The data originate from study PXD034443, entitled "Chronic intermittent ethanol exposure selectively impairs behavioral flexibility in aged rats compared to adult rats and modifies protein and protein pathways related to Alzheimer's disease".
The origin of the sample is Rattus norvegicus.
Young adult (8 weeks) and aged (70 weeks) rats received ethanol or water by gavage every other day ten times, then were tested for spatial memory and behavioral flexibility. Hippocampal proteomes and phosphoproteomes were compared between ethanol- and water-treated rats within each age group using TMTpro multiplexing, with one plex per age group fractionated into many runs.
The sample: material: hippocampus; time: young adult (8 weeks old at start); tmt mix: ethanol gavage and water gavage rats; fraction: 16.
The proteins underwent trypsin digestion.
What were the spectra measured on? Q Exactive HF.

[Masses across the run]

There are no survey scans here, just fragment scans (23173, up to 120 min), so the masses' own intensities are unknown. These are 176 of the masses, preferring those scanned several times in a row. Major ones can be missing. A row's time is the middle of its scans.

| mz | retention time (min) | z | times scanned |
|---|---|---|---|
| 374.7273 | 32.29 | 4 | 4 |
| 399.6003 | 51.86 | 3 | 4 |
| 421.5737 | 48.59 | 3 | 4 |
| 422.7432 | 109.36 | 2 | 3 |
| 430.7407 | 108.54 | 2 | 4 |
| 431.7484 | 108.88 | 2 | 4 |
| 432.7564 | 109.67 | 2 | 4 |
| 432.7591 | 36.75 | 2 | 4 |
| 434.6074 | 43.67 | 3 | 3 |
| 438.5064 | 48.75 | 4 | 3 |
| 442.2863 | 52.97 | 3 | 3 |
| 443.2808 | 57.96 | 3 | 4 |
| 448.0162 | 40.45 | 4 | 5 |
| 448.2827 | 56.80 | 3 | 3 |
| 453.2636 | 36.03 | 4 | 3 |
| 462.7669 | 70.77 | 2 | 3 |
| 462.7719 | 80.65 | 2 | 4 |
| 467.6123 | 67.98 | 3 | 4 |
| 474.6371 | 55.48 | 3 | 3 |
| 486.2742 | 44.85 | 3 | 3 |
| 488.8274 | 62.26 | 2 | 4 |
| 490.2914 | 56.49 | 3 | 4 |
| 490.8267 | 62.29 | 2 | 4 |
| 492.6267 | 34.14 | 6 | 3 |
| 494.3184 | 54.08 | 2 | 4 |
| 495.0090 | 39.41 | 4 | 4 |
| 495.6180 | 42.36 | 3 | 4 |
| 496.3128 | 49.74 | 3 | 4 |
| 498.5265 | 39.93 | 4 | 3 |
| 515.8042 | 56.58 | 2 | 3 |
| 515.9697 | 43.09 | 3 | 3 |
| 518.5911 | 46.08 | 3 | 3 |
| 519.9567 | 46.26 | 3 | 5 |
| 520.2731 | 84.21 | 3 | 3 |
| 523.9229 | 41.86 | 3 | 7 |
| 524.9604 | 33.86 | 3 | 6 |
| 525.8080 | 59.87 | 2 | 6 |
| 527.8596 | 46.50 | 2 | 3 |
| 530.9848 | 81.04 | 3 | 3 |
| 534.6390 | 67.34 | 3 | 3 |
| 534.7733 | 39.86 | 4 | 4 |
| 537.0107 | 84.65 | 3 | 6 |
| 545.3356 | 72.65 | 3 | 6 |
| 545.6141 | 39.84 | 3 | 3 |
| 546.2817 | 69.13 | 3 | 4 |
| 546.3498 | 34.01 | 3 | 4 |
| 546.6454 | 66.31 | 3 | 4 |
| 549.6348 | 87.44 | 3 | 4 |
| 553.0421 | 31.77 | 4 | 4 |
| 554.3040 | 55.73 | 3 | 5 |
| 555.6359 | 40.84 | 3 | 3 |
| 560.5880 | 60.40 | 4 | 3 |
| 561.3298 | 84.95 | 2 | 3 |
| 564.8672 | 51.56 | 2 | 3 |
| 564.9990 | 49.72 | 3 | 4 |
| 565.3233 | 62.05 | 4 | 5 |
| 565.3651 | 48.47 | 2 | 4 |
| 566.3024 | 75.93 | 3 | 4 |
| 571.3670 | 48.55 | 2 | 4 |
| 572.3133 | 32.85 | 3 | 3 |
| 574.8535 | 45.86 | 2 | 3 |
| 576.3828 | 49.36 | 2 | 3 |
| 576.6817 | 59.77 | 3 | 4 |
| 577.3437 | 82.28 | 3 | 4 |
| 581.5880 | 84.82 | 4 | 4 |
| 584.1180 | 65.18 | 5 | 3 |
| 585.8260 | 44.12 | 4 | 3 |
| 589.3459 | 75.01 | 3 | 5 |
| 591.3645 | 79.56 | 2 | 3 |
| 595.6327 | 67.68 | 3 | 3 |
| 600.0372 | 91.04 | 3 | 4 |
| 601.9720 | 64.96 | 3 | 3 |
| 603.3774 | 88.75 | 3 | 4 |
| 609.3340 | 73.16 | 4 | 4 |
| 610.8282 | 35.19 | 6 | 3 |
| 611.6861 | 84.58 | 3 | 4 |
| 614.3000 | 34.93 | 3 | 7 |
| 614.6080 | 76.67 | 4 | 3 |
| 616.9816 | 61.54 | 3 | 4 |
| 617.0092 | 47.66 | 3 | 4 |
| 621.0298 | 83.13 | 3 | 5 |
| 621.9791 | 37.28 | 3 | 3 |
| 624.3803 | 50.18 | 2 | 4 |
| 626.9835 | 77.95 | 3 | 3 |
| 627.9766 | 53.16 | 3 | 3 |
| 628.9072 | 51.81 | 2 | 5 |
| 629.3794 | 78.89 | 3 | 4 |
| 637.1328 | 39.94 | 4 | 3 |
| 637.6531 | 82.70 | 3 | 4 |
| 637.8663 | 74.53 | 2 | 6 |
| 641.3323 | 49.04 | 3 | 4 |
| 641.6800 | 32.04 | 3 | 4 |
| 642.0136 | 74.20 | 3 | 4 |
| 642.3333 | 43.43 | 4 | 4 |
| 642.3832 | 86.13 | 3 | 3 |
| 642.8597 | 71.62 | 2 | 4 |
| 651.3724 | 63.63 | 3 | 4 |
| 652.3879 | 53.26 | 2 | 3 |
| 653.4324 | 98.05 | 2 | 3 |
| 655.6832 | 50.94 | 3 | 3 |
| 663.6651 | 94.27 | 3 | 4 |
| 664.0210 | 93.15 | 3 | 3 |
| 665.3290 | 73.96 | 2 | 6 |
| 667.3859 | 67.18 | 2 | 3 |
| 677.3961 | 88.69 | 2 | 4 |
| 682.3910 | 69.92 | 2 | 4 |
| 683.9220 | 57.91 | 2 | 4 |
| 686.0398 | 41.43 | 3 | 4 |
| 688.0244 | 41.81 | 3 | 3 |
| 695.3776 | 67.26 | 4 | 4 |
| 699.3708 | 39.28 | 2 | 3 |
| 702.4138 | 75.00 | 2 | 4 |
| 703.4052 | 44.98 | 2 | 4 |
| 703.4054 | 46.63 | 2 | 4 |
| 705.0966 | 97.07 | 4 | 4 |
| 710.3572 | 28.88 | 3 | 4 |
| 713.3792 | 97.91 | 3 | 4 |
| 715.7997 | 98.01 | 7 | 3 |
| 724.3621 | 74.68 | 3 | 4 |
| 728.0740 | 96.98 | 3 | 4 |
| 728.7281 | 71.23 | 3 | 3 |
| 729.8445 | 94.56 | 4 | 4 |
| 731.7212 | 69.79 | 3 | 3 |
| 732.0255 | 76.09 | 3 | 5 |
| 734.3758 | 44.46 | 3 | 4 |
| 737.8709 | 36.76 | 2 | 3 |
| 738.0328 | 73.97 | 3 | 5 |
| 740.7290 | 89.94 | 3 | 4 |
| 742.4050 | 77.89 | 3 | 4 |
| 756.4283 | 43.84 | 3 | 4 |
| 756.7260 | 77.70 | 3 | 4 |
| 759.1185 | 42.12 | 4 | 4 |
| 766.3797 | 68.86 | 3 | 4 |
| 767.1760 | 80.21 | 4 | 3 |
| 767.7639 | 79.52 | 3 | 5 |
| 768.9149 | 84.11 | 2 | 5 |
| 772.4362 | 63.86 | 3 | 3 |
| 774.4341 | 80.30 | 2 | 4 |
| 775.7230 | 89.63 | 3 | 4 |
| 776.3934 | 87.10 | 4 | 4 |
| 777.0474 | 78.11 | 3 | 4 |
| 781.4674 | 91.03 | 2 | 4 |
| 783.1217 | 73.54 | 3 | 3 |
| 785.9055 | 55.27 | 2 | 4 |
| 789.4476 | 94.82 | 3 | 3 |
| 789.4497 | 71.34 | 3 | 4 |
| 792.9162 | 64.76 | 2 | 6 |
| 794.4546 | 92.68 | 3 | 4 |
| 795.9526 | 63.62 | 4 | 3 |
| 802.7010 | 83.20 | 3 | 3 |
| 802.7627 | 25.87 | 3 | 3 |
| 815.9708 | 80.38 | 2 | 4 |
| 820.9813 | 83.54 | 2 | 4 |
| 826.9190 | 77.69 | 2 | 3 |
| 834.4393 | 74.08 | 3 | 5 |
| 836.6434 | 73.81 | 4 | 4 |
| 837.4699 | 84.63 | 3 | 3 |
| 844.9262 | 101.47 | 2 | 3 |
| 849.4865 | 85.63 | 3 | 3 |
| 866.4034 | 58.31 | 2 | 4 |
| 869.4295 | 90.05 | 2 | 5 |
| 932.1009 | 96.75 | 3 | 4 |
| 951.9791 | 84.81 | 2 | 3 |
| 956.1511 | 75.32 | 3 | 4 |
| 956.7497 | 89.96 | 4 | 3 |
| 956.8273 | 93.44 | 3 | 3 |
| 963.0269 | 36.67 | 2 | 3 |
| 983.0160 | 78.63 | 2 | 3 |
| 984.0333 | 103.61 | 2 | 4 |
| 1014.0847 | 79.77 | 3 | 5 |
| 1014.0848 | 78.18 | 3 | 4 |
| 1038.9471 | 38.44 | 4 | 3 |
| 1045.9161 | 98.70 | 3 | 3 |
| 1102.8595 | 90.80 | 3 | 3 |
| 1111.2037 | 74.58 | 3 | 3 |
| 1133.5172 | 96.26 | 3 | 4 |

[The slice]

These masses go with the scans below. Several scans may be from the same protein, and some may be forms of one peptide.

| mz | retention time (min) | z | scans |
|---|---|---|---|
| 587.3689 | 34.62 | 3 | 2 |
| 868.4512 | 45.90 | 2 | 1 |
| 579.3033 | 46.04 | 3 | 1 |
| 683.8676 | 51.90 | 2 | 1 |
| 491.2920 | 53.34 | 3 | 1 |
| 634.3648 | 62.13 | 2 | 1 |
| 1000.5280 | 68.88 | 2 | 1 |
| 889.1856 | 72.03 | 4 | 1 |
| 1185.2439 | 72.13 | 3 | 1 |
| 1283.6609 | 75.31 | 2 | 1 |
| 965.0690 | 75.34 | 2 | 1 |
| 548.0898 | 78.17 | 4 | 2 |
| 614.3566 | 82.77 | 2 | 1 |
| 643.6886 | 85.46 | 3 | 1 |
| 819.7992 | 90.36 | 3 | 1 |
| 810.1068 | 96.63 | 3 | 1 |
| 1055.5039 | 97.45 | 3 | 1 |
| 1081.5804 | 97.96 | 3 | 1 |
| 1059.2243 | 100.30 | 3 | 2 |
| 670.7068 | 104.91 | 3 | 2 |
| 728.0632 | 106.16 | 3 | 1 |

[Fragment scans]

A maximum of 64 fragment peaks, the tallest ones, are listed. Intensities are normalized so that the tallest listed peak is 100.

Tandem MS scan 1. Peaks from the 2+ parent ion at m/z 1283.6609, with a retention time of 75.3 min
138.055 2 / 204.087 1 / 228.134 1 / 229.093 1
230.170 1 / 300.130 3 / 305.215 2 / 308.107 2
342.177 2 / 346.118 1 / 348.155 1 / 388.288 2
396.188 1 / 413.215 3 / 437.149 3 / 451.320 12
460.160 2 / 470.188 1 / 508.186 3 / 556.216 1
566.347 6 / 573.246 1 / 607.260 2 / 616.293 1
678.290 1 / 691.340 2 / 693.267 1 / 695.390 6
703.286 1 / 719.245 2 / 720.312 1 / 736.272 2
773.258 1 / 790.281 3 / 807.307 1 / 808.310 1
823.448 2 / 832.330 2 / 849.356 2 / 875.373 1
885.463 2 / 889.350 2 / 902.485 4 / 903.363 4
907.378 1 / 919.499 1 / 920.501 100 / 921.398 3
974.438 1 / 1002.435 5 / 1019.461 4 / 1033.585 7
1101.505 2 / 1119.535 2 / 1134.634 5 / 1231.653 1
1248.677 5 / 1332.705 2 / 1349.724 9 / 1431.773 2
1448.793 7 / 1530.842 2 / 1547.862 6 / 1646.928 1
Marked peaks: 451.32 is y1 | 566.35 is y2 | 695.39 is y3 | 823.45 is y4 | 920.50 is y5 | 1033.59 is y6 | 1134.63 is y7 | 1248.68 is y8 | 1349.72 is y9 | 1448.79 is y10 | 1547.86 is y11 | 1646.93 is y12 | 228.13 is b2 | 342.18 is b3 | 413.22 is b4 | 573.25 is b5 | 720.31 is b6 | 849.36 is b7 | 1019.46 is b9 | 902.49 is y5-H2O | 1231.65 is y8-NH3 | 1332.71 is y9-NH3 | 1431.77 is y10-NH3 | 1530.84 is y11-NH3 | 396.19 is b4-NH3 | 556.22 is b5-NH3 | 703.29 is b6-NH3 | 832.33 is b7-NH3 | 903.36 is b8-NH3 | 1002.44 is b9-NH3 | 1101.51 is b10-NH3 | 229.09 is internal NN | 300.13 is internal NNA | 308.11 is internal C(+57.02)F | 346.12 is internal NAC(+57.02) | 348.16 is internal FEA | 437.15 is internal C(+57.02)FE | 460.16 is internal NNAC(+57.02) | 470.19 is internal PQED | 508.19 is internal AC(+57.02)FE | 305.22 is whole tag
Likeliest peptide: INNAC(+57.02)FEAVVVTNTIPQEDK(+304.21) [98%]

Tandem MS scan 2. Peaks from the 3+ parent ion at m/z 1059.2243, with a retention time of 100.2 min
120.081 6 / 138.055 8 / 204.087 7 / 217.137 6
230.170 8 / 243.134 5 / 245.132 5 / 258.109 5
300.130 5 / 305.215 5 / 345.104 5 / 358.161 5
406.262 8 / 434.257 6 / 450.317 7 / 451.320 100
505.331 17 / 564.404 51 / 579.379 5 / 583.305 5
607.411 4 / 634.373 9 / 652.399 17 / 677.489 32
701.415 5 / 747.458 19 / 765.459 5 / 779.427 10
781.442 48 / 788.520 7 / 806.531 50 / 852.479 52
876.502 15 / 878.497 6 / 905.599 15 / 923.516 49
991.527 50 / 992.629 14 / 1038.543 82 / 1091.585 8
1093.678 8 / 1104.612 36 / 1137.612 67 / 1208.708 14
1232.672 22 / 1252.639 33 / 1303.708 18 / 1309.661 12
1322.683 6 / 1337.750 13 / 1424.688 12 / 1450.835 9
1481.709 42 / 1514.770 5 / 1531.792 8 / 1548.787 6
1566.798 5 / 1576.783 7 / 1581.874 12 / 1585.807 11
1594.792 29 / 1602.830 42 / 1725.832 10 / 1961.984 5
Marked peaks: 451.32 is y1 | 564.40 is y2 | 677.49 is y3 | 806.53 is y4 | 905.60 is y5 | 992.63 is y6 | 1093.68 is y7 | 1208.71 is y8 | 1337.75 is y9 | 1450.84 is y10 | 1581.87 is y11 | 876.50 is y13 2+ | 406.26 is b1 | 505.33 is b2 | 652.40 is b3 | 781.44 is b4 | 852.48 is b5 | 923.52 is b6 | 1038.54 is b7 | 1137.61 is b8 | 1252.64 is b9 | 1309.66 is b10 | 1424.69 is b11 | 1481.71 is b12 | 1594.79 is b13 | 1725.83 is b14 | 788.52 is y4-H2O | 1576.78 is b13-H2O | 1566.80 is a13 | 217.14 is internal IM-CO | 243.13 is internal LE | 245.13 is internal IM | 258.11 is internal AAD | 345.10 is internal DGN(+0.98)G | 358.16 is internal LED | 120.08 is imm. F | 305.22 is whole tag
Likeliest peptide: (+304.21)-TVFEAADVDGN(+0.98)GIMLEDTSVELIK(+304.21) [99%]

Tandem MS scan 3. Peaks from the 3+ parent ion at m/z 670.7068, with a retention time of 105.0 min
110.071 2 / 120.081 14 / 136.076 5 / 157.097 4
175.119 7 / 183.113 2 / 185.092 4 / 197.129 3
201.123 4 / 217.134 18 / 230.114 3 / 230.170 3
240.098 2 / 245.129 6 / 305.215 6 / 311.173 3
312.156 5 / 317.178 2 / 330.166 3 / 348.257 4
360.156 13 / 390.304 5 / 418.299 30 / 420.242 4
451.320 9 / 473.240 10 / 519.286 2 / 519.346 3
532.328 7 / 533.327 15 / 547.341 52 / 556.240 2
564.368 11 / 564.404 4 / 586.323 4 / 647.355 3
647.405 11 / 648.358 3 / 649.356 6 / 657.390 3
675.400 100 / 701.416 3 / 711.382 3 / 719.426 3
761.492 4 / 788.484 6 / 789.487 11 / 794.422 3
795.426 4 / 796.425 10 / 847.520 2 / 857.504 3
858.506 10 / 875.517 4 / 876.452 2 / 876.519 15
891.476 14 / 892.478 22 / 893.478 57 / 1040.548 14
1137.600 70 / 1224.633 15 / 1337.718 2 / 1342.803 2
Marked peaks: 175.12 is y1 | 532.33 is y4 | 647.36 is y5 | 794.42 is y6 | 891.48 is y7 | 418.30 is b1 | 547.34 is b2 | 675.40 is b3 | 788.48 is b4 | 875.52 is b5 | 657.39 is b3-H2O | 857.50 is b5-H2O | 390.30 is a1 | 519.35 is a2 | 647.41 is a3 | 847.52 is a5 | 157.10 is internal SP-CO | 183.11 is internal IS-H2O | 185.09 is internal SP | 201.12 is internal IS | 217.13 is internal PF-CO | 245.13 is internal PF | 360.16 is internal PFD | 473.24 is internal PFDL | 586.32 is internal PFDLI | 120.08 is imm. F | 305.22 is whole tag
Likeliest peptide: (+304.21)-LEQISPFPFDLIMR [99%]

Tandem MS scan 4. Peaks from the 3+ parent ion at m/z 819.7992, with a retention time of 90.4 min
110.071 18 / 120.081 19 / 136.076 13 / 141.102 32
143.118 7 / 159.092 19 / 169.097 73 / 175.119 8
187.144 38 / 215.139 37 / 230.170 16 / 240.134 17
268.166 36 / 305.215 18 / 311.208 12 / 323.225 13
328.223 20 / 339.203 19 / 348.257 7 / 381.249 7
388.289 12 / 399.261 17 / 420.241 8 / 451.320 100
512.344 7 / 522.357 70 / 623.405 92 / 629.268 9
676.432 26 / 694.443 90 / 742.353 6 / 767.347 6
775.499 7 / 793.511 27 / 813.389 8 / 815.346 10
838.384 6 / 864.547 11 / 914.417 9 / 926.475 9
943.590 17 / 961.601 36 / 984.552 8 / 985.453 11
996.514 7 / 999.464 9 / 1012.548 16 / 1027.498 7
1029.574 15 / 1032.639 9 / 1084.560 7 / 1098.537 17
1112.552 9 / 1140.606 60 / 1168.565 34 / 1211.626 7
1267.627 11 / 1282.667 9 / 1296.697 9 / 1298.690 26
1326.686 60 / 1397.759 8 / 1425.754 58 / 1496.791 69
Marked peaks: 451.32 is y1 | 522.36 is y2 | 623.41 is y3 | 694.44 is y4 | 793.51 is y5 | 864.55 is y6 | 961.60 is y7 | 1032.64 is y8 | 215.14 is b2 | 328.22 is b3 | 399.26 is b4 | 512.34 is b5 | 1012.55 is b9 | 1140.61 is b10 | 1326.69 is b11 | 1425.75 is b12 | 1496.79 is b13 | 676.43 is y4-H2O | 775.50 is y5-H2O | 943.59 is y7-H2O | 381.25 is b4-H2O | 187.14 is a2 | 984.55 is a9 | 1298.69 is a11 | 1397.76 is a12 | 141.10 is internal AP-CO | 169.10 is internal AP | 240.13 is internal APA | 268.17 is internal VAP | 339.20 is internal VAPA | 110.07 is imm. H | 120.08 is imm. F | 159.09 is imm. W | 305.22 is whole tag
Likeliest peptide: TLLALFTDHQWVAPAVATAK(+304.21) [99%]

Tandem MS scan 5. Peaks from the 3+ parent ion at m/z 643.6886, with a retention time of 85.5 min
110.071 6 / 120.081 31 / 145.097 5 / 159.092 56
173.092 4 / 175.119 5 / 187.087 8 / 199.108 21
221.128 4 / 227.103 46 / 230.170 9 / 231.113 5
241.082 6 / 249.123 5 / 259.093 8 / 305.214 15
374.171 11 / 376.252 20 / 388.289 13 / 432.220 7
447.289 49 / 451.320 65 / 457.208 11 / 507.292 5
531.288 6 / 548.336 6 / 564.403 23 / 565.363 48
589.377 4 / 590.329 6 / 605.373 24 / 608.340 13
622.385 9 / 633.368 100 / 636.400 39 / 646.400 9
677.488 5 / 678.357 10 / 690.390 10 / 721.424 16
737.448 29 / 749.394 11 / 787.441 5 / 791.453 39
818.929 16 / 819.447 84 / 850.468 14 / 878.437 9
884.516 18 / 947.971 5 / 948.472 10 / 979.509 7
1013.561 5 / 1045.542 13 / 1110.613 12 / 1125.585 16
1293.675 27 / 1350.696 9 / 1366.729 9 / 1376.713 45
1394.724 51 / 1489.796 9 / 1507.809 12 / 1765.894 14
Marked peaks: 451.32 is y1 | 565.36 is y2 | 636.40 is y3 | 737.45 is y4 | 884.52 is y5 | 1013.56 is y6 | 1110.61 is y7 | 376.25 is b1 | 447.29 is b2 | 633.37 is b3 | 819.45 is b4 | 1045.54 is b6 | 548.34 is y2-NH3 | 605.37 is a3 | 791.45 is a4 | 145.10 is internal TA-CO | 173.09 is internal TA | 199.11 is internal PE-CO | 221.13 is internal FT-CO | 227.10 is internal PE | 231.11 is internal FT-H2O | 249.12 is internal FT | 374.17 is internal PEF | 120.08 is imm. F | 159.09 is imm. W | 305.21 is whole tag
Likeliest peptide: (+304.21)-AAWWPEFTANK(+304.21) [99%]
Likely co-fragmented peptide: (+304.21)-AMTLEEAEAFVGAER, charge 3, m/z 643.33; its peaks: 175.12 is y1 | 432.22 is y4 | 507.29 is b2 | 531.29 is y5 | 608.34 is b3 | 678.36 is y6 | 721.42 is b4 | 749.39 is y7 | 850.47 is b5 | 878.44 is y8 | 979.51 is b6

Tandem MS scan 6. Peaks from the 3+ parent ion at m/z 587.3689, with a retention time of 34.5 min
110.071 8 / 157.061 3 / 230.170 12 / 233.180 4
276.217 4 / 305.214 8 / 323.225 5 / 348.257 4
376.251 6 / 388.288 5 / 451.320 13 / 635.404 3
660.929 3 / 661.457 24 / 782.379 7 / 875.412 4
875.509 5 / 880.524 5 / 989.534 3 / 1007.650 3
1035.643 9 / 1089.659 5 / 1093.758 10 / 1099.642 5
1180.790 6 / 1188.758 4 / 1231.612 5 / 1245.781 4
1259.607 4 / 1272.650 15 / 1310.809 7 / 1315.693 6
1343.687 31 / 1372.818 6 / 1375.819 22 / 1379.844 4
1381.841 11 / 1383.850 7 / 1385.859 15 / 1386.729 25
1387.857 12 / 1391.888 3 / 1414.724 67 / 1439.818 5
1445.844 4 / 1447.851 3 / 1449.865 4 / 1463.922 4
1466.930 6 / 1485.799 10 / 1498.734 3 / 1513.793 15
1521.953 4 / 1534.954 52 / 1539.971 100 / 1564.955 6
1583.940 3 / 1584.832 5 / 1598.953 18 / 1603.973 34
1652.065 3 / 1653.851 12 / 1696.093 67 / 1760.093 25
Marked peaks: 451.32 is y1 | 661.46 is y3 | 1093.76 is y4 | 1180.79 is y5 | 376.25 is b1 | 1099.64 is b5 | 1310.81 is y6-NH3 | 1035.64 is b5-CH4SO | 1245.78 is b7-CH4SO | 348.26 is a1 | 1760.09 is prec | 305.21 is whole tag
Likeliest peptide: (+304.21)-AGM(+15.99)SK(+304.21)PIK(+304.21) [90%]

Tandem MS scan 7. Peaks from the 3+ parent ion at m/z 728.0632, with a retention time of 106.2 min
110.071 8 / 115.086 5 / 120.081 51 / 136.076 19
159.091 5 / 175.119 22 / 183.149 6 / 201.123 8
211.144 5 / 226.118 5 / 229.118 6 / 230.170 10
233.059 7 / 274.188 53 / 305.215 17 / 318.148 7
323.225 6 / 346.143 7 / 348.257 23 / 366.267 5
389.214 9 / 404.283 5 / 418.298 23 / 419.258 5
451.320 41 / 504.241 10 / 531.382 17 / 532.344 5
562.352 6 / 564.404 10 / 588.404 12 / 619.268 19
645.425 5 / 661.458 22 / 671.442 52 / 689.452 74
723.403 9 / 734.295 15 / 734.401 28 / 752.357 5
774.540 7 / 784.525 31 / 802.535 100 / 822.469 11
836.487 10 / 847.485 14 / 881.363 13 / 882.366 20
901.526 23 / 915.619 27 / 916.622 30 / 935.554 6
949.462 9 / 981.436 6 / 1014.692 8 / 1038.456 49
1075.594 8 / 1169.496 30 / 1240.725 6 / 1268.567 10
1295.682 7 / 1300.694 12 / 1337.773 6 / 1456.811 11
Marked peaks: 175.12 is y1 | 274.19 is y2 | 389.21 is y3 | 504.24 is y4 | 619.27 is y5 | 734.30 is y6 | 881.36 is y7 | 418.30 is b1 | 531.38 is b2 | 588.40 is b3 | 689.45 is b4 | 802.54 is b5 | 915.62 is b6 | 1014.69 is b7 | 671.44 is b4-H2O | 784.53 is b5-H2O | 661.46 is a4 | 774.54 is a5 | 120.08 is imm. F | 305.22 is whole tag | 916.62 is b6 M+1
Likeliest peptide: (+304.21)-LIGTLLVMGVFDDDDVR [99%]

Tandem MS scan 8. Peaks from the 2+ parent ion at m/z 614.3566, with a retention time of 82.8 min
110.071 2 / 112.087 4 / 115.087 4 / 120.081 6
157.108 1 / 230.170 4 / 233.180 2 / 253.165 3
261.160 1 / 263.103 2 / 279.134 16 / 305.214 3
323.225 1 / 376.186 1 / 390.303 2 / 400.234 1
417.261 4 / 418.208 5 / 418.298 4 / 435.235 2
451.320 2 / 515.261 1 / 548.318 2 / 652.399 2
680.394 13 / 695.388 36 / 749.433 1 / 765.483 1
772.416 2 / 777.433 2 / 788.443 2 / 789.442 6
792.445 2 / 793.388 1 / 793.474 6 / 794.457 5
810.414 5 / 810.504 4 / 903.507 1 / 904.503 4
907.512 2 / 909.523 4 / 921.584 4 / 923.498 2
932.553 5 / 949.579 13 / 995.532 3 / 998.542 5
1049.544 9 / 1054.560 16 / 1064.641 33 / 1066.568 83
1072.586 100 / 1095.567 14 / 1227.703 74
Marked peaks: 279.13 is y2 | 435.24 is y3 | 548.32 is y4 | 695.39 is y5 | 810.41 is y6 | 418.30 is b1 | 680.39 is b3 | 793.47 is b4 | 949.58 is b5 | 418.21 is y3-NH3 | 793.39 is y6-NH3 | 932.55 is b5-NH3 | 390.30 is a1 | 652.40 is a3 | 765.48 is a4 | 921.58 is a5 | 1227.70 is prec | 376.19 is internal DFL | 417.26 is internal FLR | 112.09 is imm. R-NH3 | 120.08 is imm. F | 305.21 is whole tag
Likeliest peptide: (+304.21)-LDFLRPY [99%]

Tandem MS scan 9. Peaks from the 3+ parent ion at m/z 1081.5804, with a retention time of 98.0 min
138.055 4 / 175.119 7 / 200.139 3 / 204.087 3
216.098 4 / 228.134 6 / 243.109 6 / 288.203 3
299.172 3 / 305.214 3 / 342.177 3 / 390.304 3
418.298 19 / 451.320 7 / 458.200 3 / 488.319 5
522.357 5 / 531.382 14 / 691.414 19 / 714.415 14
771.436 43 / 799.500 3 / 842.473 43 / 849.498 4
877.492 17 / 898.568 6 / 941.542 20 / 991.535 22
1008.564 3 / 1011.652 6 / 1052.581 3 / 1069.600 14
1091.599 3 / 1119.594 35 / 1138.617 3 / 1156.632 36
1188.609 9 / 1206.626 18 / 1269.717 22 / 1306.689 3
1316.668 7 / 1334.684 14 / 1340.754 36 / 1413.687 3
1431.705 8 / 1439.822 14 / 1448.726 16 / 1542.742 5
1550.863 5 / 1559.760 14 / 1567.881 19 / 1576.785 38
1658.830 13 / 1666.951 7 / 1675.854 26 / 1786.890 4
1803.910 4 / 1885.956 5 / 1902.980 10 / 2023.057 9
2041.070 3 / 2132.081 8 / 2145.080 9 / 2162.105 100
Marked peaks: 175.12 is y1 | 288.20 is y2 | 488.32 is y4 | 714.42 is y6 | 771.44 is y7 | 842.47 is y8 | 941.54 is y9 | 1069.60 is y10 | 1156.63 is y11 | 1269.72 is y12 | 1340.75 is y13 | 1439.82 is y14 | 1567.88 is y15 | 1666.95 is y16 | 418.30 is b1 | 531.38 is b2 | 691.41 is b3 | 877.49 is b4 | 991.54 is b5 | 1119.59 is b6 | 1206.63 is b7 | 1334.68 is b8 | 1448.73 is b9 | 1576.79 is b10 | 1675.85 is b11 | 1803.91 is b12 | 1902.98 is b13 | 1052.58 is y10-NH3 | 1138.62 is y11-H2O | 1550.86 is y15-NH3 | 1188.61 is b7-H2O | 1316.67 is b8-H2O | 1431.71 is b9-NH3 | 1559.76 is b10-NH3 | 1658.83 is b11-NH3 | 1786.89 is b12-NH3 | 1885.96 is b13-NH3 | 390.30 is a1 | 849.50 is a4 | 1091.60 is a6 | 1306.69 is a8 | 200.14 is internal QV-CO | 216.10 is internal QS | 228.13 is internal QV | 243.11 is internal NQ | 299.17 is internal QVA | 342.18 is internal NQV | 458.20 is internal NQSQ | 305.21 is whole tag
Likeliest peptide: (+304.21)-LLC(+57.02)WNQSQNQVQVALSQVAGPETVLR [99%]

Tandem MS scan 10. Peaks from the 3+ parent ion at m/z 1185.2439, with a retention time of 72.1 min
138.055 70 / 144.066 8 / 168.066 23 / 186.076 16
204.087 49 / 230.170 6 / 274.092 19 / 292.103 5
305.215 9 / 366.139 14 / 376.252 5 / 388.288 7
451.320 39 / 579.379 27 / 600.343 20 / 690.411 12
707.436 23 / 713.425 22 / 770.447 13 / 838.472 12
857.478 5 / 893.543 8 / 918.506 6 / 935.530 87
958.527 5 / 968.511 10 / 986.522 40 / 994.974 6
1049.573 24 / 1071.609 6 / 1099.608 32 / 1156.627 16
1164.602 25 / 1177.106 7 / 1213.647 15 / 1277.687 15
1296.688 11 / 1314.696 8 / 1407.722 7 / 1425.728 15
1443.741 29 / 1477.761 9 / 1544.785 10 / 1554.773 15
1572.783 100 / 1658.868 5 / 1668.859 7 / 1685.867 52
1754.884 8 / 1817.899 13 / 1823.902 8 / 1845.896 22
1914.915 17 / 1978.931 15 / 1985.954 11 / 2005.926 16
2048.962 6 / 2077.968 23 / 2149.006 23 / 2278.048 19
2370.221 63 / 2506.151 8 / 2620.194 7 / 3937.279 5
Marked peaks: 451.32 is y1 | 579.38 is y2 | 707.44 is y3 | 838.47 is y4 | 935.53 is y5 | 1049.57 is y6 | 1164.60 is y7 | 1277.69 is y8 | 1477.76 is y10 | 376.25 is b1 | 600.34 is b3 | 713.43 is b4 | 770.45 is b5 | 857.48 is b6 | 986.52 is b7 | 1099.61 is b8 | 1156.63 is b9 | 1213.65 is b10 | 1314.70 is b11 | 1443.74 is b12 | 1572.78 is b13 | 1685.87 is b14 | 1845.90 is b15 | 2005.93 is b16 | 690.41 is y3-NH3 | 918.51 is y5-NH3 | 968.51 is b7-H2O | 1296.69 is b11-H2O | 1425.73 is b12-H2O | 1554.77 is b13-H2O | 958.53 is a7 | 1071.61 is a8 | 1544.79 is a13 | 1817.90 is a15 | 305.22 is whole tag
Likeliest peptide: (+304.21)-ASHLGSELGGTEELC(+57.02)C(+57.02)AAELDNPMQQK(+304.21) [99%]

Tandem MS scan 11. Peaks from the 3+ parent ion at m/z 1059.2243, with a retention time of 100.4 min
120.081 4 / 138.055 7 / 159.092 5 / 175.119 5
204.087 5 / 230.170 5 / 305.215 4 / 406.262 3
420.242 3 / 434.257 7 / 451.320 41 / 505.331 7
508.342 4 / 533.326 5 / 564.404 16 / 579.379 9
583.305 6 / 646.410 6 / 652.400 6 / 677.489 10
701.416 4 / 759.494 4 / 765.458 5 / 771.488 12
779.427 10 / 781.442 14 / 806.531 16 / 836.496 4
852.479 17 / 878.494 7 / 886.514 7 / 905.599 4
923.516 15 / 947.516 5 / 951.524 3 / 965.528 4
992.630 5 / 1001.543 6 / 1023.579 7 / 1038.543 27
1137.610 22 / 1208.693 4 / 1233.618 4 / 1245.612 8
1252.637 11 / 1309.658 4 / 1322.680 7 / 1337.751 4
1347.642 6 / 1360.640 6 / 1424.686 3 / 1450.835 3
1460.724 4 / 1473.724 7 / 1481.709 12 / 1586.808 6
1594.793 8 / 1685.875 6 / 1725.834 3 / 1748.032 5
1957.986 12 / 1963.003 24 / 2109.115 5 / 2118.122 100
Same precursor as scan 2 and at about the same time. Recurring here: that scan's y1, y2, y3, y4, y5, y6, y9 and y10.
Marked peaks: 451.32 is y1 | 564.40 is y2 | 677.49 is y3 | 806.53 is y4 | 905.60 is y5 | 992.63 is y6 | 1337.75 is y9 | 1450.84 is y10 | 406.26 is b1 | 505.33 is b2 | 652.40 is b3 | 781.44 is b4 | 852.48 is b5 | 923.52 is b6 | 1038.54 is b7 | 1137.61 is b8 | 1252.64 is b9 | 1309.66 is b10 | 1424.69 is b11 | 1481.71 is b12 | 1594.79 is b13 | 1725.83 is b14 | 120.08 is imm. F | 305.22 is whole tag
Likeliest peptide: (+304.21)-TVFEAADVDGN(+0.98)GIMLEDTSVELIK(+304.21) [99%]

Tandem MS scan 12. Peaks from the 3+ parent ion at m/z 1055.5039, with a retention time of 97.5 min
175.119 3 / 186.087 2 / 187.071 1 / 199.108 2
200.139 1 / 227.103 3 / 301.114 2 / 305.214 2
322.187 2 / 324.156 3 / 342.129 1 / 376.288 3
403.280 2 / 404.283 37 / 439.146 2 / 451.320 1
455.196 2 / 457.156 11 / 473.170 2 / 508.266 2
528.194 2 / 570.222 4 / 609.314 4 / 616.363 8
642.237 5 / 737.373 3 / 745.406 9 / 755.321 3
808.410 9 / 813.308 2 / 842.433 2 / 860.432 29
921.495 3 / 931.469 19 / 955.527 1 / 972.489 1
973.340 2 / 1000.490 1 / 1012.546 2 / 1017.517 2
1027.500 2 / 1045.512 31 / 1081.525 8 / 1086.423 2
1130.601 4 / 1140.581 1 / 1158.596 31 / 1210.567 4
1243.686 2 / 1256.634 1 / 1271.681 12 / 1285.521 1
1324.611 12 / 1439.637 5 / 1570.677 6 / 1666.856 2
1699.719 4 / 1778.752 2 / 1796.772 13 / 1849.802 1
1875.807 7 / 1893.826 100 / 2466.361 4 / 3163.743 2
Marked peaks: 175.12 is y1 | 322.19 is y2 | 508.27 is y3 | 609.31 is y4 | 737.37 is y5 | 808.41 is y6 | 921.50 is y7 | 1081.53 is y8 | 1210.57 is y9 | 1324.61 is y10 | 1439.64 is y11 | 1570.68 is y12 | 1699.72 is y13 | 1796.77 is y14 | 1893.83 is y15 | 404.28 is b1 | 616.36 is b3 | 745.41 is b4 | 860.43 is b5 | 931.47 is b6 | 1045.51 is b7 | 1158.60 is b8 | 1271.68 is b9 | 1778.75 is y14-H2O | 1875.81 is y15-H2O | 1027.50 is b7-H2O | 1140.58 is b8-H2O | 376.29 is a1 | 1017.52 is a7 | 1130.60 is a8 | 1243.69 is a9 | 186.09 is internal AN | 187.07 is internal DA | 199.11 is internal PE-CO | 227.10 is internal PE | 301.11 is internal DAN | 324.16 is internal PPE | 342.13 is internal PDE | 455.20 is internal PPEM | 457.16 is internal PDED | 473.17 is internal PEMD | 528.19 is internal PDEDA | 570.22 is internal PPEMD | 642.24 is internal PDEDAN | 305.21 is whole tag
Likeliest peptide: (+304.21)-VPDEDANLIPPEMDNEC(+57.02)IAQTWFR [99%]

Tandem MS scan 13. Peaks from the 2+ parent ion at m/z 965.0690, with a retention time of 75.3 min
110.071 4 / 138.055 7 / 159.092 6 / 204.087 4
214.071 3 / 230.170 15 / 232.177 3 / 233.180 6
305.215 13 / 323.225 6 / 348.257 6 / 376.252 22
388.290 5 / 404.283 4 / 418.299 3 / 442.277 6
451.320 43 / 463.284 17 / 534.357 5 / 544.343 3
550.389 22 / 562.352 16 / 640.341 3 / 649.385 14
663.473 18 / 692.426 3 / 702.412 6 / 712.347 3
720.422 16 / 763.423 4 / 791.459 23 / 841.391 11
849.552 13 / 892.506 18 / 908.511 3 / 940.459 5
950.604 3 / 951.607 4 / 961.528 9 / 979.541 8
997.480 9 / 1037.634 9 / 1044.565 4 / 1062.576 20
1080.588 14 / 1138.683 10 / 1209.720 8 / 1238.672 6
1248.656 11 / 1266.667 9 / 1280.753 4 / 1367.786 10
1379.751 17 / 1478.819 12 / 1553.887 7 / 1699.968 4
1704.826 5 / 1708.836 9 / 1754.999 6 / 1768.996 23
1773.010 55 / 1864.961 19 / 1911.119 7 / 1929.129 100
Marked peaks: 451.32 is y1 | 550.39 is y2 | 663.47 is y3 | 849.55 is y4 | 950.60 is y5 | 1037.63 is y6 | 1138.68 is y7 | 1209.72 is y8 | 1280.75 is y9 | 1367.79 is y10 | 1553.89 is y12 | 376.25 is b1 | 463.28 is b2 | 562.35 is b3 | 649.39 is b4 | 720.42 is b5 | 791.46 is b6 | 892.51 is b7 | 979.54 is b8 | 1080.59 is b9 | 1266.67 is b10 | 1379.75 is b11 | 1478.82 is b12 | 544.34 is b3-H2O | 702.41 is b5-H2O | 961.53 is b8-H2O | 1062.58 is b9-H2O | 1248.66 is b10-H2O | 348.26 is a1 | 534.36 is a3 | 692.43 is a5 | 1238.67 is a10 | 1929.13 is prec | 159.09 is imm. W | 305.22 is whole tag | 951.61 is y5 M+1
Likeliest peptide: (+304.21)-ASVSAATSTWLVK(+304.21) [99%]

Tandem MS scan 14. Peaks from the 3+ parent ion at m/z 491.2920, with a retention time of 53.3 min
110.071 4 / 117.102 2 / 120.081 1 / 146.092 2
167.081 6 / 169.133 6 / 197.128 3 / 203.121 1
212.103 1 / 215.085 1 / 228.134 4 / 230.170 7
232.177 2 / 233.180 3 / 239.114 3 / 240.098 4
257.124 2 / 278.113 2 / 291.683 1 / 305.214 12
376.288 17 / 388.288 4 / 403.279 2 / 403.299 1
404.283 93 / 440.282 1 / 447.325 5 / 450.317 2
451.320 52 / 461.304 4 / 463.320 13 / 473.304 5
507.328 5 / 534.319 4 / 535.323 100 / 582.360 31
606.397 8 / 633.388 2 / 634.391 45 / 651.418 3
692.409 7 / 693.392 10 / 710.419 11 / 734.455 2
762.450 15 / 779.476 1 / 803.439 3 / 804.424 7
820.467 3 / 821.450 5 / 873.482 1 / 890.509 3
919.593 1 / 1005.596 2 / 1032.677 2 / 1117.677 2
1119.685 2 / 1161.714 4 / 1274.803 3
Marked peaks: 451.32 is y1 | 582.36 is y2 | 291.68 is y2 2+ | 710.42 is y3 | 404.28 is b1 | 535.32 is b2 | 634.39 is b3 | 762.45 is b4 | 890.51 is b5 | 692.41 is y3-H2O | 693.39 is y3-NH3 | 820.47 is y4-H2O | 821.45 is y4-NH3 | 873.48 is b5-NH3 | 376.29 is a1 | 507.33 is a2 | 606.40 is a3 | 734.46 is a4 | 228.13 is internal VQ | 257.12 is internal QQ | 305.21 is whole tag
Likeliest peptide: (+304.21)-VMVQQMK(+304.21) [99%]

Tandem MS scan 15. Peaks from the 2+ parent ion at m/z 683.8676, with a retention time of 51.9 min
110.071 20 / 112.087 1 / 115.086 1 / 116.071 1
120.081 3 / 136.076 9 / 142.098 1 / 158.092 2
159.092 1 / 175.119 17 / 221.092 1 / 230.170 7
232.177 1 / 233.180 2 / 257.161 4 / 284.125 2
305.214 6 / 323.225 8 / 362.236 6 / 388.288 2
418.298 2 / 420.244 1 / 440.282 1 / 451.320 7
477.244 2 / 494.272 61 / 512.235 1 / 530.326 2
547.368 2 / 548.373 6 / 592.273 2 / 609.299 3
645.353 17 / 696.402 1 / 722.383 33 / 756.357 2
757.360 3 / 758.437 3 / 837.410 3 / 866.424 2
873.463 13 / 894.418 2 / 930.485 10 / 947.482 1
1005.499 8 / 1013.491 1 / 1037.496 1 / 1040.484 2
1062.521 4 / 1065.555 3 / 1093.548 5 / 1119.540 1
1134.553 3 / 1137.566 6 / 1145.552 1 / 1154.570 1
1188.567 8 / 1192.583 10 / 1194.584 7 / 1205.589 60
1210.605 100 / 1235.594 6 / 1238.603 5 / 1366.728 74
Marked peaks: 175.12 is y1 | 494.27 is y4 | 609.30 is y5 | 722.38 is y6 | 837.41 is y7 | 1005.50 is y9 | 362.24 is b1 | 530.33 is b3 | 645.35 is b4 | 758.44 is b5 | 873.46 is b6 | 930.49 is b7 | 1093.55 is b8 | 158.09 is y1-NH3 | 257.16 is y2-NH3 | 477.24 is y4-NH3 | 592.27 is y5-NH3 | 1065.56 is a8 | 1366.73 is prec | 284.13 is internal PAD | 512.24 is internal PADIN(+0.98) | 112.09 is imm. R-NH3 | 136.08 is imm. Y | 305.21 is whole tag
Likeliest peptide: (+304.21)-GPADIN(+0.98)GYVR [99%]

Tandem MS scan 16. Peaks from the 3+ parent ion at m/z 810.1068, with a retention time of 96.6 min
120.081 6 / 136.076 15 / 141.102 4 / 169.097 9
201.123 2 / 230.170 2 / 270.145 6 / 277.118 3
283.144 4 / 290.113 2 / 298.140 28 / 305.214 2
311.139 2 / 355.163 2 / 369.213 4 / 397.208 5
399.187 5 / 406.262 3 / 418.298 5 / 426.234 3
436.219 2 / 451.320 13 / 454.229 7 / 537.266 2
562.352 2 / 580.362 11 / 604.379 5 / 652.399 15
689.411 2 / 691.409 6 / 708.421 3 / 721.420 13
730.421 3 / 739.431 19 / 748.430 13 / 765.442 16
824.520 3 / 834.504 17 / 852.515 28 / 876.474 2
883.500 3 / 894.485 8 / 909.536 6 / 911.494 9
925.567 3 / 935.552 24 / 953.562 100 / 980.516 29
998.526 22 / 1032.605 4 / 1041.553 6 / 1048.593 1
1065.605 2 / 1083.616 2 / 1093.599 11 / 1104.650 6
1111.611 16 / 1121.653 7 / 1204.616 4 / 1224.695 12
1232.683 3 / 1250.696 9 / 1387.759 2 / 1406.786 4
Marked peaks: 451.32 is y1 | 580.36 is y2 | 708.42 is y3 | 765.44 is y4 | 894.49 is y5 | 1041.55 is y6 | 1204.62 is y7 | 418.30 is b1 | 604.38 is b2 | 691.41 is b3 | 748.43 is b4 | 911.49 is b5 | 998.53 is b6 | 1111.61 is b7 | 1224.70 is b8 | 1387.76 is b9 | 562.35 is y2-H2O | 876.47 is y5-H2O | 730.42 is b4-H2O | 980.52 is b6-H2O | 1093.60 is b7-H2O | 883.50 is a5 | 1083.62 is a7 | 120.08 is imm. F | 136.08 is imm. Y | 305.21 is whole tag
Likeliest peptide: (+304.21)-LWSGYSLLYFEGQEK(+304.21) [99%]

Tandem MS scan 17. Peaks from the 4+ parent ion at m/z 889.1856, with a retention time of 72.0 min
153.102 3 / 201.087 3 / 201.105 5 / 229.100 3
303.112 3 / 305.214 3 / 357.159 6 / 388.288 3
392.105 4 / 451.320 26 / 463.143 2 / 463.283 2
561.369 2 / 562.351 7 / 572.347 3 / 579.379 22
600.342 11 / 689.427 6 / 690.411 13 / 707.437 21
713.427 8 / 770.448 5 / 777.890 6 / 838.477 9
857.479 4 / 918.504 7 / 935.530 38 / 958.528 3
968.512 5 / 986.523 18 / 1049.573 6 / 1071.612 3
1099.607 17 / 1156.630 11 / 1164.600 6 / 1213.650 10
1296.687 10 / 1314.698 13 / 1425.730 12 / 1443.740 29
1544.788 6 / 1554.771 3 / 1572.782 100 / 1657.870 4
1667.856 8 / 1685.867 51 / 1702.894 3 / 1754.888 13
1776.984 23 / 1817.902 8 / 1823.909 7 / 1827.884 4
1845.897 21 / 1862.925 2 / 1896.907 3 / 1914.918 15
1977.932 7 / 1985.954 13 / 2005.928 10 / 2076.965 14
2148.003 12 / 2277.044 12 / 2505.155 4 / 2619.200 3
The same neutral mass as scan 10, in a different charge state and at about the same time. Shared peaks include scan 10's b16, y1, y2, y3, y4, y5, y6 and y7.
Marked peaks: 451.32 is y1 | 579.38 is y2 | 707.44 is y3 | 838.48 is y4 | 935.53 is y5 | 1049.57 is y6 | 1164.60 is y7 | 463.28 is b2 | 600.34 is b3 | 713.43 is b4 | 770.45 is b5 | 857.48 is b6 | 986.52 is b7 | 1099.61 is b8 | 1156.63 is b9 | 1213.65 is b10 | 1314.70 is b11 | 1443.74 is b12 | 1572.78 is b13 | 1685.87 is b14 | 1845.90 is b15 | 2005.93 is b16 | 2076.97 is b17 | 2148.00 is b18 | 2277.04 is b19 | 2505.16 is b21 | 2619.20 is b22 | 561.37 is y2-H2O | 562.35 is y2-NH3 | 689.43 is y3-H2O | 690.41 is y3-NH3 | 918.50 is y5-NH3 | 968.51 is b7-H2O | 1296.69 is b11-H2O | 1425.73 is b12-H2O | 1554.77 is b13-H2O | 777.89 is b13-H2O 2+ | 1667.86 is b14-H2O | 1827.88 is b15-H2O | 572.35 is a3 | 958.53 is a7 | 1071.61 is a8 | 1544.79 is a13 | 1657.87 is a14 | 1817.90 is a15 | 1977.93 is a16 | 201.09 is internal AE | 201.11 is internal PM-CO | 229.10 is internal PM | 303.11 is internal C(+57.02)AA | 357.16 is internal PMQ | 392.11 is internal C(+57.02)C(+57.02)A | 463.14 is internal C(+57.02)C(+57.02)AA | 305.21 is whole tag
Likeliest peptide: (+304.21)-ASHLGSELGGTEELC(+57.02)C(+57.02)AAELDNPMQQK(+304.21) [99%]

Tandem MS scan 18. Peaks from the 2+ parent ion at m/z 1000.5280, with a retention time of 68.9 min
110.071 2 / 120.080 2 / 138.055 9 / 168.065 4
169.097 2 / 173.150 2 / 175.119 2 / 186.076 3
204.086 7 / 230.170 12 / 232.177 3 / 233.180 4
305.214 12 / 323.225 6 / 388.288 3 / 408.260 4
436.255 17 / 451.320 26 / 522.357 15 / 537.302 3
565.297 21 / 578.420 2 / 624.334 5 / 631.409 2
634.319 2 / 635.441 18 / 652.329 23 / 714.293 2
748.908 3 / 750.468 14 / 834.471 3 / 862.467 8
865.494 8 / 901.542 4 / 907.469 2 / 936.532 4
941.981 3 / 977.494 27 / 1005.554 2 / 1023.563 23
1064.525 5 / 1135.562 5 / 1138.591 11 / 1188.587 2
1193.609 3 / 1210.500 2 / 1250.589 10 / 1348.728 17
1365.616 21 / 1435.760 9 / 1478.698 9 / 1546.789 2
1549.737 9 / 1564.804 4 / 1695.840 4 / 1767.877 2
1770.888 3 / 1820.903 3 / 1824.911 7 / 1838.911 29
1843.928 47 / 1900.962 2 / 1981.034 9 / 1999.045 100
Marked peaks: 451.32 is y1 | 522.36 is y2 | 635.44 is y3 | 750.47 is y4 | 865.49 is y5 | 936.53 is y6 | 1023.56 is y7 | 1138.59 is y8 | 1348.73 is y10 | 1435.76 is y11 | 1564.80 is y12 | 436.26 is b1 | 565.30 is b2 | 652.33 is b3 | 862.47 is b5 | 977.49 is b6 | 1064.53 is b7 | 1135.56 is b8 | 1250.59 is b9 | 1365.62 is b10 | 1478.70 is b11 | 1549.74 is b12 | 1005.55 is y7-H2O | 1546.79 is y12-H2O | 634.32 is b3-H2O | 408.26 is a1 | 537.30 is a2 | 624.33 is a3 | 834.47 is a5 | 305.21 is whole tag
Likeliest peptide: (+304.21)-MESPIDSADDLAK(+304.21) [99%]

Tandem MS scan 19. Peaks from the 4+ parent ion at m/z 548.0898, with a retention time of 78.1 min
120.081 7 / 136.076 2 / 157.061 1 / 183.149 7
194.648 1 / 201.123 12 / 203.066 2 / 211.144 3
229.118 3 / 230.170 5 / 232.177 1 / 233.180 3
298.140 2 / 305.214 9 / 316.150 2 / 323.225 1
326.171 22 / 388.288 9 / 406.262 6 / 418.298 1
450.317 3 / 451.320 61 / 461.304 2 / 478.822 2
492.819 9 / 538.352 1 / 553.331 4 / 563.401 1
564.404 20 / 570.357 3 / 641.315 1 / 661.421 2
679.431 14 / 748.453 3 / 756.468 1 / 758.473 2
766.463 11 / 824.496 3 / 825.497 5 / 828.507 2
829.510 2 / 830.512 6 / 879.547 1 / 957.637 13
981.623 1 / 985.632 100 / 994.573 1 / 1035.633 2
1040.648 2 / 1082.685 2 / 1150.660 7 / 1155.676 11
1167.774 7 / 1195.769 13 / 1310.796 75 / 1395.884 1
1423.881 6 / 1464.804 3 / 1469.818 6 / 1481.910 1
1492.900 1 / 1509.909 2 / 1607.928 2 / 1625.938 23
Marked peaks: 451.32 is y1 | 564.40 is y2 | 679.43 is y3 | 766.46 is y4 | 879.55 is y5 | 994.57 is y6 | 406.26 is b1 | 553.33 is b2 | 985.63 is b3 | 1082.69 is b4 | 1195.77 is b5 | 1310.80 is b6 | 1423.88 is b7 | 1625.94 is b9 | 661.42 is y3-H2O | 748.45 is y4-H2O | 1492.90 is b8-H2O | 1607.93 is b9-H2O | 957.64 is a3 | 1167.77 is a5 | 1395.88 is a7 | 183.15 is internal PI-CO | 201.12 is internal LS | 203.07 is internal SD | 211.14 is internal PI | 229.12 is internal ID | 298.14 is internal DLS-H2O | 316.15 is internal DLS | 326.17 is internal PID | 641.32 is internal PIDLSD | 758.47 is internal K(+304.21)PID | 120.08 is imm. F | 305.21 is whole tag
Likeliest peptide: (+304.21)-TFK(+304.21)PIDLSDLK(+304.21) [99%]

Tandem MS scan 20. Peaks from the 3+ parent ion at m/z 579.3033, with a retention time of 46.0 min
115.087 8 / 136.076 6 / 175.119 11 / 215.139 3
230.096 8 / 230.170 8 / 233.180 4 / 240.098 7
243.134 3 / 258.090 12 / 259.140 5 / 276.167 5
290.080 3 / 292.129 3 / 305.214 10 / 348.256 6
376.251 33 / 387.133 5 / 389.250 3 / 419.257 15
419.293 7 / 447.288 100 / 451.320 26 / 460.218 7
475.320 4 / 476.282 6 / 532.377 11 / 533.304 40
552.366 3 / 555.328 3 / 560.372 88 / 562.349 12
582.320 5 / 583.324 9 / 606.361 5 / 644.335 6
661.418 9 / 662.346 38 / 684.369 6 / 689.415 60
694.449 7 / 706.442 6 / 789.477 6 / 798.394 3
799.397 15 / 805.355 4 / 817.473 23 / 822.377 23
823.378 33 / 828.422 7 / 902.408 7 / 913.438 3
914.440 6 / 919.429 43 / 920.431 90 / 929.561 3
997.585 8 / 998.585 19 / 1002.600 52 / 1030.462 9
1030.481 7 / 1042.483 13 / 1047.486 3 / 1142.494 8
Marked peaks: 175.12 is y1 | 276.17 is y2 | 389.25 is y3 | 476.28 is y4 | 533.30 is y5 | 662.35 is y6 | 822.38 is y7 | 919.43 is y8 | 460.22 is y8 2+ | 1047.49 is y9 | 376.25 is b1 | 447.29 is b2 | 560.37 is b3 | 689.42 is b4 | 817.47 is b5 | 259.14 is y2-NH3 | 644.34 is y6-H2O | 805.36 is y7-NH3 | 902.41 is y8-NH3 | 1030.46 is y9-NH3 | 348.26 is a1 | 419.29 is a2 | 532.38 is a3 | 661.42 is a4 | 789.48 is a5 | 215.14 is internal LT | 230.10 is internal PC(+57.02)-CO | 243.13 is internal LE | 258.09 is internal PC(+57.02) | 290.08 is internal C(+57.02)E | 387.13 is internal PC(+57.02)E | 305.21 is whole tag
Likeliest peptide: (+304.21)-AALEQPC(+57.02)EGSLTR [99%]

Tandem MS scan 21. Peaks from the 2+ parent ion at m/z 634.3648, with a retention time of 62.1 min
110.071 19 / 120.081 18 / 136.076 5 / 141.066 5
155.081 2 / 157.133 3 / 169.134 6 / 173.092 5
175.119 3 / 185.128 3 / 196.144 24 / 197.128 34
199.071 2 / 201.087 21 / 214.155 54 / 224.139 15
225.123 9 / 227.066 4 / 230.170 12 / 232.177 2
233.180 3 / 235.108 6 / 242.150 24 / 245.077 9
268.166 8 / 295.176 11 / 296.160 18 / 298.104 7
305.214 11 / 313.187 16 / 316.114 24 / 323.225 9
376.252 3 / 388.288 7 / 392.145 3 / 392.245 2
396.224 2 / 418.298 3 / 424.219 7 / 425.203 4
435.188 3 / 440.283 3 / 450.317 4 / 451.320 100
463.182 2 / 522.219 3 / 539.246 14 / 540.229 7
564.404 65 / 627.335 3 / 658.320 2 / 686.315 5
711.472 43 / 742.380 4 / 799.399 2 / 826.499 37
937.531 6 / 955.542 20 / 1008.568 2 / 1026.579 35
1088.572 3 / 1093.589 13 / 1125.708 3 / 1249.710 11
Marked peaks: 451.32 is y1 | 564.40 is y2 | 711.47 is y3 | 826.50 is y4 | 955.54 is y5 | 1026.58 is y6 | 242.15 is b2 | 313.19 is b3 | 937.53 is y5-H2O | 1008.57 is y6-H2O | 224.14 is b2-H2O | 225.12 is b2-NH3 | 295.18 is b3-H2O | 296.16 is b3-NH3 | 424.22 is b4-H2O | 425.20 is b4-NH3 | 539.25 is b5-H2O | 540.23 is b5-NH3 | 686.32 is b6-H2O | 799.40 is b7-H2O | 214.16 is a2 | 157.13 is internal LA-CO | 173.09 is internal AE-CO | 185.13 is internal LA | 201.09 is internal AE | 227.07 is internal ED-H2O | 245.08 is internal ED | 298.10 is internal AED-H2O | 316.11 is internal AED | 392.15 is internal EDF | 463.18 is internal AEDF | 120.08 is imm. F | 305.21 is whole tag
Likeliest peptide: QLAEDFLK(+304.21) [99%]

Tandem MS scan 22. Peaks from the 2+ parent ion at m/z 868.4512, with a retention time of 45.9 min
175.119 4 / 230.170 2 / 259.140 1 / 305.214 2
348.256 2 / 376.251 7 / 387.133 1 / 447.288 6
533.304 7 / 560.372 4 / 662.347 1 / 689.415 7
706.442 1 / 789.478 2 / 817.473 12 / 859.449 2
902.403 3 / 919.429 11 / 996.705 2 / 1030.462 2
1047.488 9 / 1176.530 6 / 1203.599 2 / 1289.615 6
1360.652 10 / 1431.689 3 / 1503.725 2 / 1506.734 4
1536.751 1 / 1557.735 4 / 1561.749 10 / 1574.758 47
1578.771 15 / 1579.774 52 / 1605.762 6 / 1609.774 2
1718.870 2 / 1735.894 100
Same neutral mass as scan 20, at another charge and at about the same time. Shared peaks include that scan's b3, b4, b5, y1, y5, y6, y8 and y9.
Marked peaks: 175.12 is y1 | 533.30 is y5 | 662.35 is y6 | 919.43 is y8 | 1047.49 is y9 | 1176.53 is y10 | 1289.62 is y11 | 1360.65 is y12 | 376.25 is b1 | 447.29 is b2 | 560.37 is b3 | 689.42 is b4 | 817.47 is b5 | 1203.60 is b8 | 259.14 is y2-NH3 | 902.40 is y8-NH3 | 1030.46 is y9-NH3 | 348.26 is a1 | 789.48 is a5 | 859.45 is prec-H2O 2+ | 1735.89 is prec | 387.13 is internal PC(+57.02)E | 305.21 is whole tag
Likeliest peptide: (+304.21)-AALEQPC(+57.02)EGSLTR [99%]

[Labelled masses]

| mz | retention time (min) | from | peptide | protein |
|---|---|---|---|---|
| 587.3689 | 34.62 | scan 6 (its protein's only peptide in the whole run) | (+304.21)-AGM(+15.99)SK(+304.21)PIK(+304.21) | Actr10 (rests on one peptide) |
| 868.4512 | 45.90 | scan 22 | (+304.21)-AALEQPC(+57.02)EGSLTR | Cplx2 |
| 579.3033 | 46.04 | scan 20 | (+304.21)-AALEQPC(+57.02)EGSLTR | Cplx2 |
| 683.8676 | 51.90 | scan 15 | (+304.21)-GPADIN(+0.98)GYVR | Plcl1 |
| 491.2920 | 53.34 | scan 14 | (+304.21)-VMVQQMK(+304.21) | Plcl1 |
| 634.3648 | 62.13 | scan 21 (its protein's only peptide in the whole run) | QLAEDFLK(+304.21) | Ddx5 (rests on one peptide) |
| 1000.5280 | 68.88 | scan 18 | (+304.21)-MESPIDSADDLAK(+304.21) | Grik2 (or a close relative) |
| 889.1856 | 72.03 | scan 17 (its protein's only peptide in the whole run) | (+304.21)-ASHLGSELGGTEELC(+57.02)C(+57.02)AAELDNPMQQK(+304.21) | C2cd2l (rests on one peptide) |
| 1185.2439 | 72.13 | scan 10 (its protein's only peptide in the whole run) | (+304.21)-ASHLGSELGGTEELC(+57.02)C(+57.02)AAELDNPMQQK(+304.21) | C2cd2l (rests on one peptide) |
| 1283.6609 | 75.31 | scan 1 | INNAC(+57.02)FEAVVVTNTIPQEDK(+304.21) | Prps1 |
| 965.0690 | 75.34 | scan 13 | (+304.21)-ASVSAATSTWLVK(+304.21) | Rusf1 |
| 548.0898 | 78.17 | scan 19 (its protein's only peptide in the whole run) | (+304.21)-TFK(+304.21)PIDLSDLK(+304.21) | Mcrip1 (rests on one peptide) |
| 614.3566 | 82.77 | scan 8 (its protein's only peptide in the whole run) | (+304.21)-LDFLRPY | Psmb7 (rests on one peptide) |
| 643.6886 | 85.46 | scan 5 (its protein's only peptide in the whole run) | (+304.21)-AAWWPEFTANK(+304.21) | Acox3 (rests on one peptide) |
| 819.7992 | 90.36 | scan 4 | TLLALFTDHQWVAPAVATAK(+304.21) | Nlgn2 |
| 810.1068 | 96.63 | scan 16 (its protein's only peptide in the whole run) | (+304.21)-LWSGYSLLYFEGQEK(+304.21) | Col4a2 (rests on one peptide) |
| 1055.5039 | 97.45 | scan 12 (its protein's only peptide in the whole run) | (+304.21)-VPDEDANLIPPEMDNEC(+57.02)IAQTWFR | Ralgapb (rests on one peptide) |
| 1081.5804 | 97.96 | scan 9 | (+304.21)-LLC(+57.02)WNQSQNQVQVALSQVAGPETVLR | Rusf1 |
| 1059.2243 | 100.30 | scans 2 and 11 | (+304.21)-TVFEAADVDGN(+0.98)GIMLEDTSVELIK(+304.21) | Plcl1 |
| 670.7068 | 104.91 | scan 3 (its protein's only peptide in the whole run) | (+304.21)-LEQISPFPFDLIMR | Ogdhl (rests on one peptide) |
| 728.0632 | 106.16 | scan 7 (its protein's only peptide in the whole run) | (+304.21)-LIGTLLVMGVFDDDDVR | Ryr3 (rests on one peptide) |

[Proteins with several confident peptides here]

- Scans 2, 11, 14 and 15: 3 peptides of Inactive phospholipase C-like protein 1 (Plcl1, Q62688). These scans cover residues 247-270, 425-434 and 503-509 of its 1096 residues.
- Scans 9 and 13: 2 peptides of RUS family member 1 (Rusf1, Q499P8). These scans cover residues 124-136 and 353-378 of its 466 residues.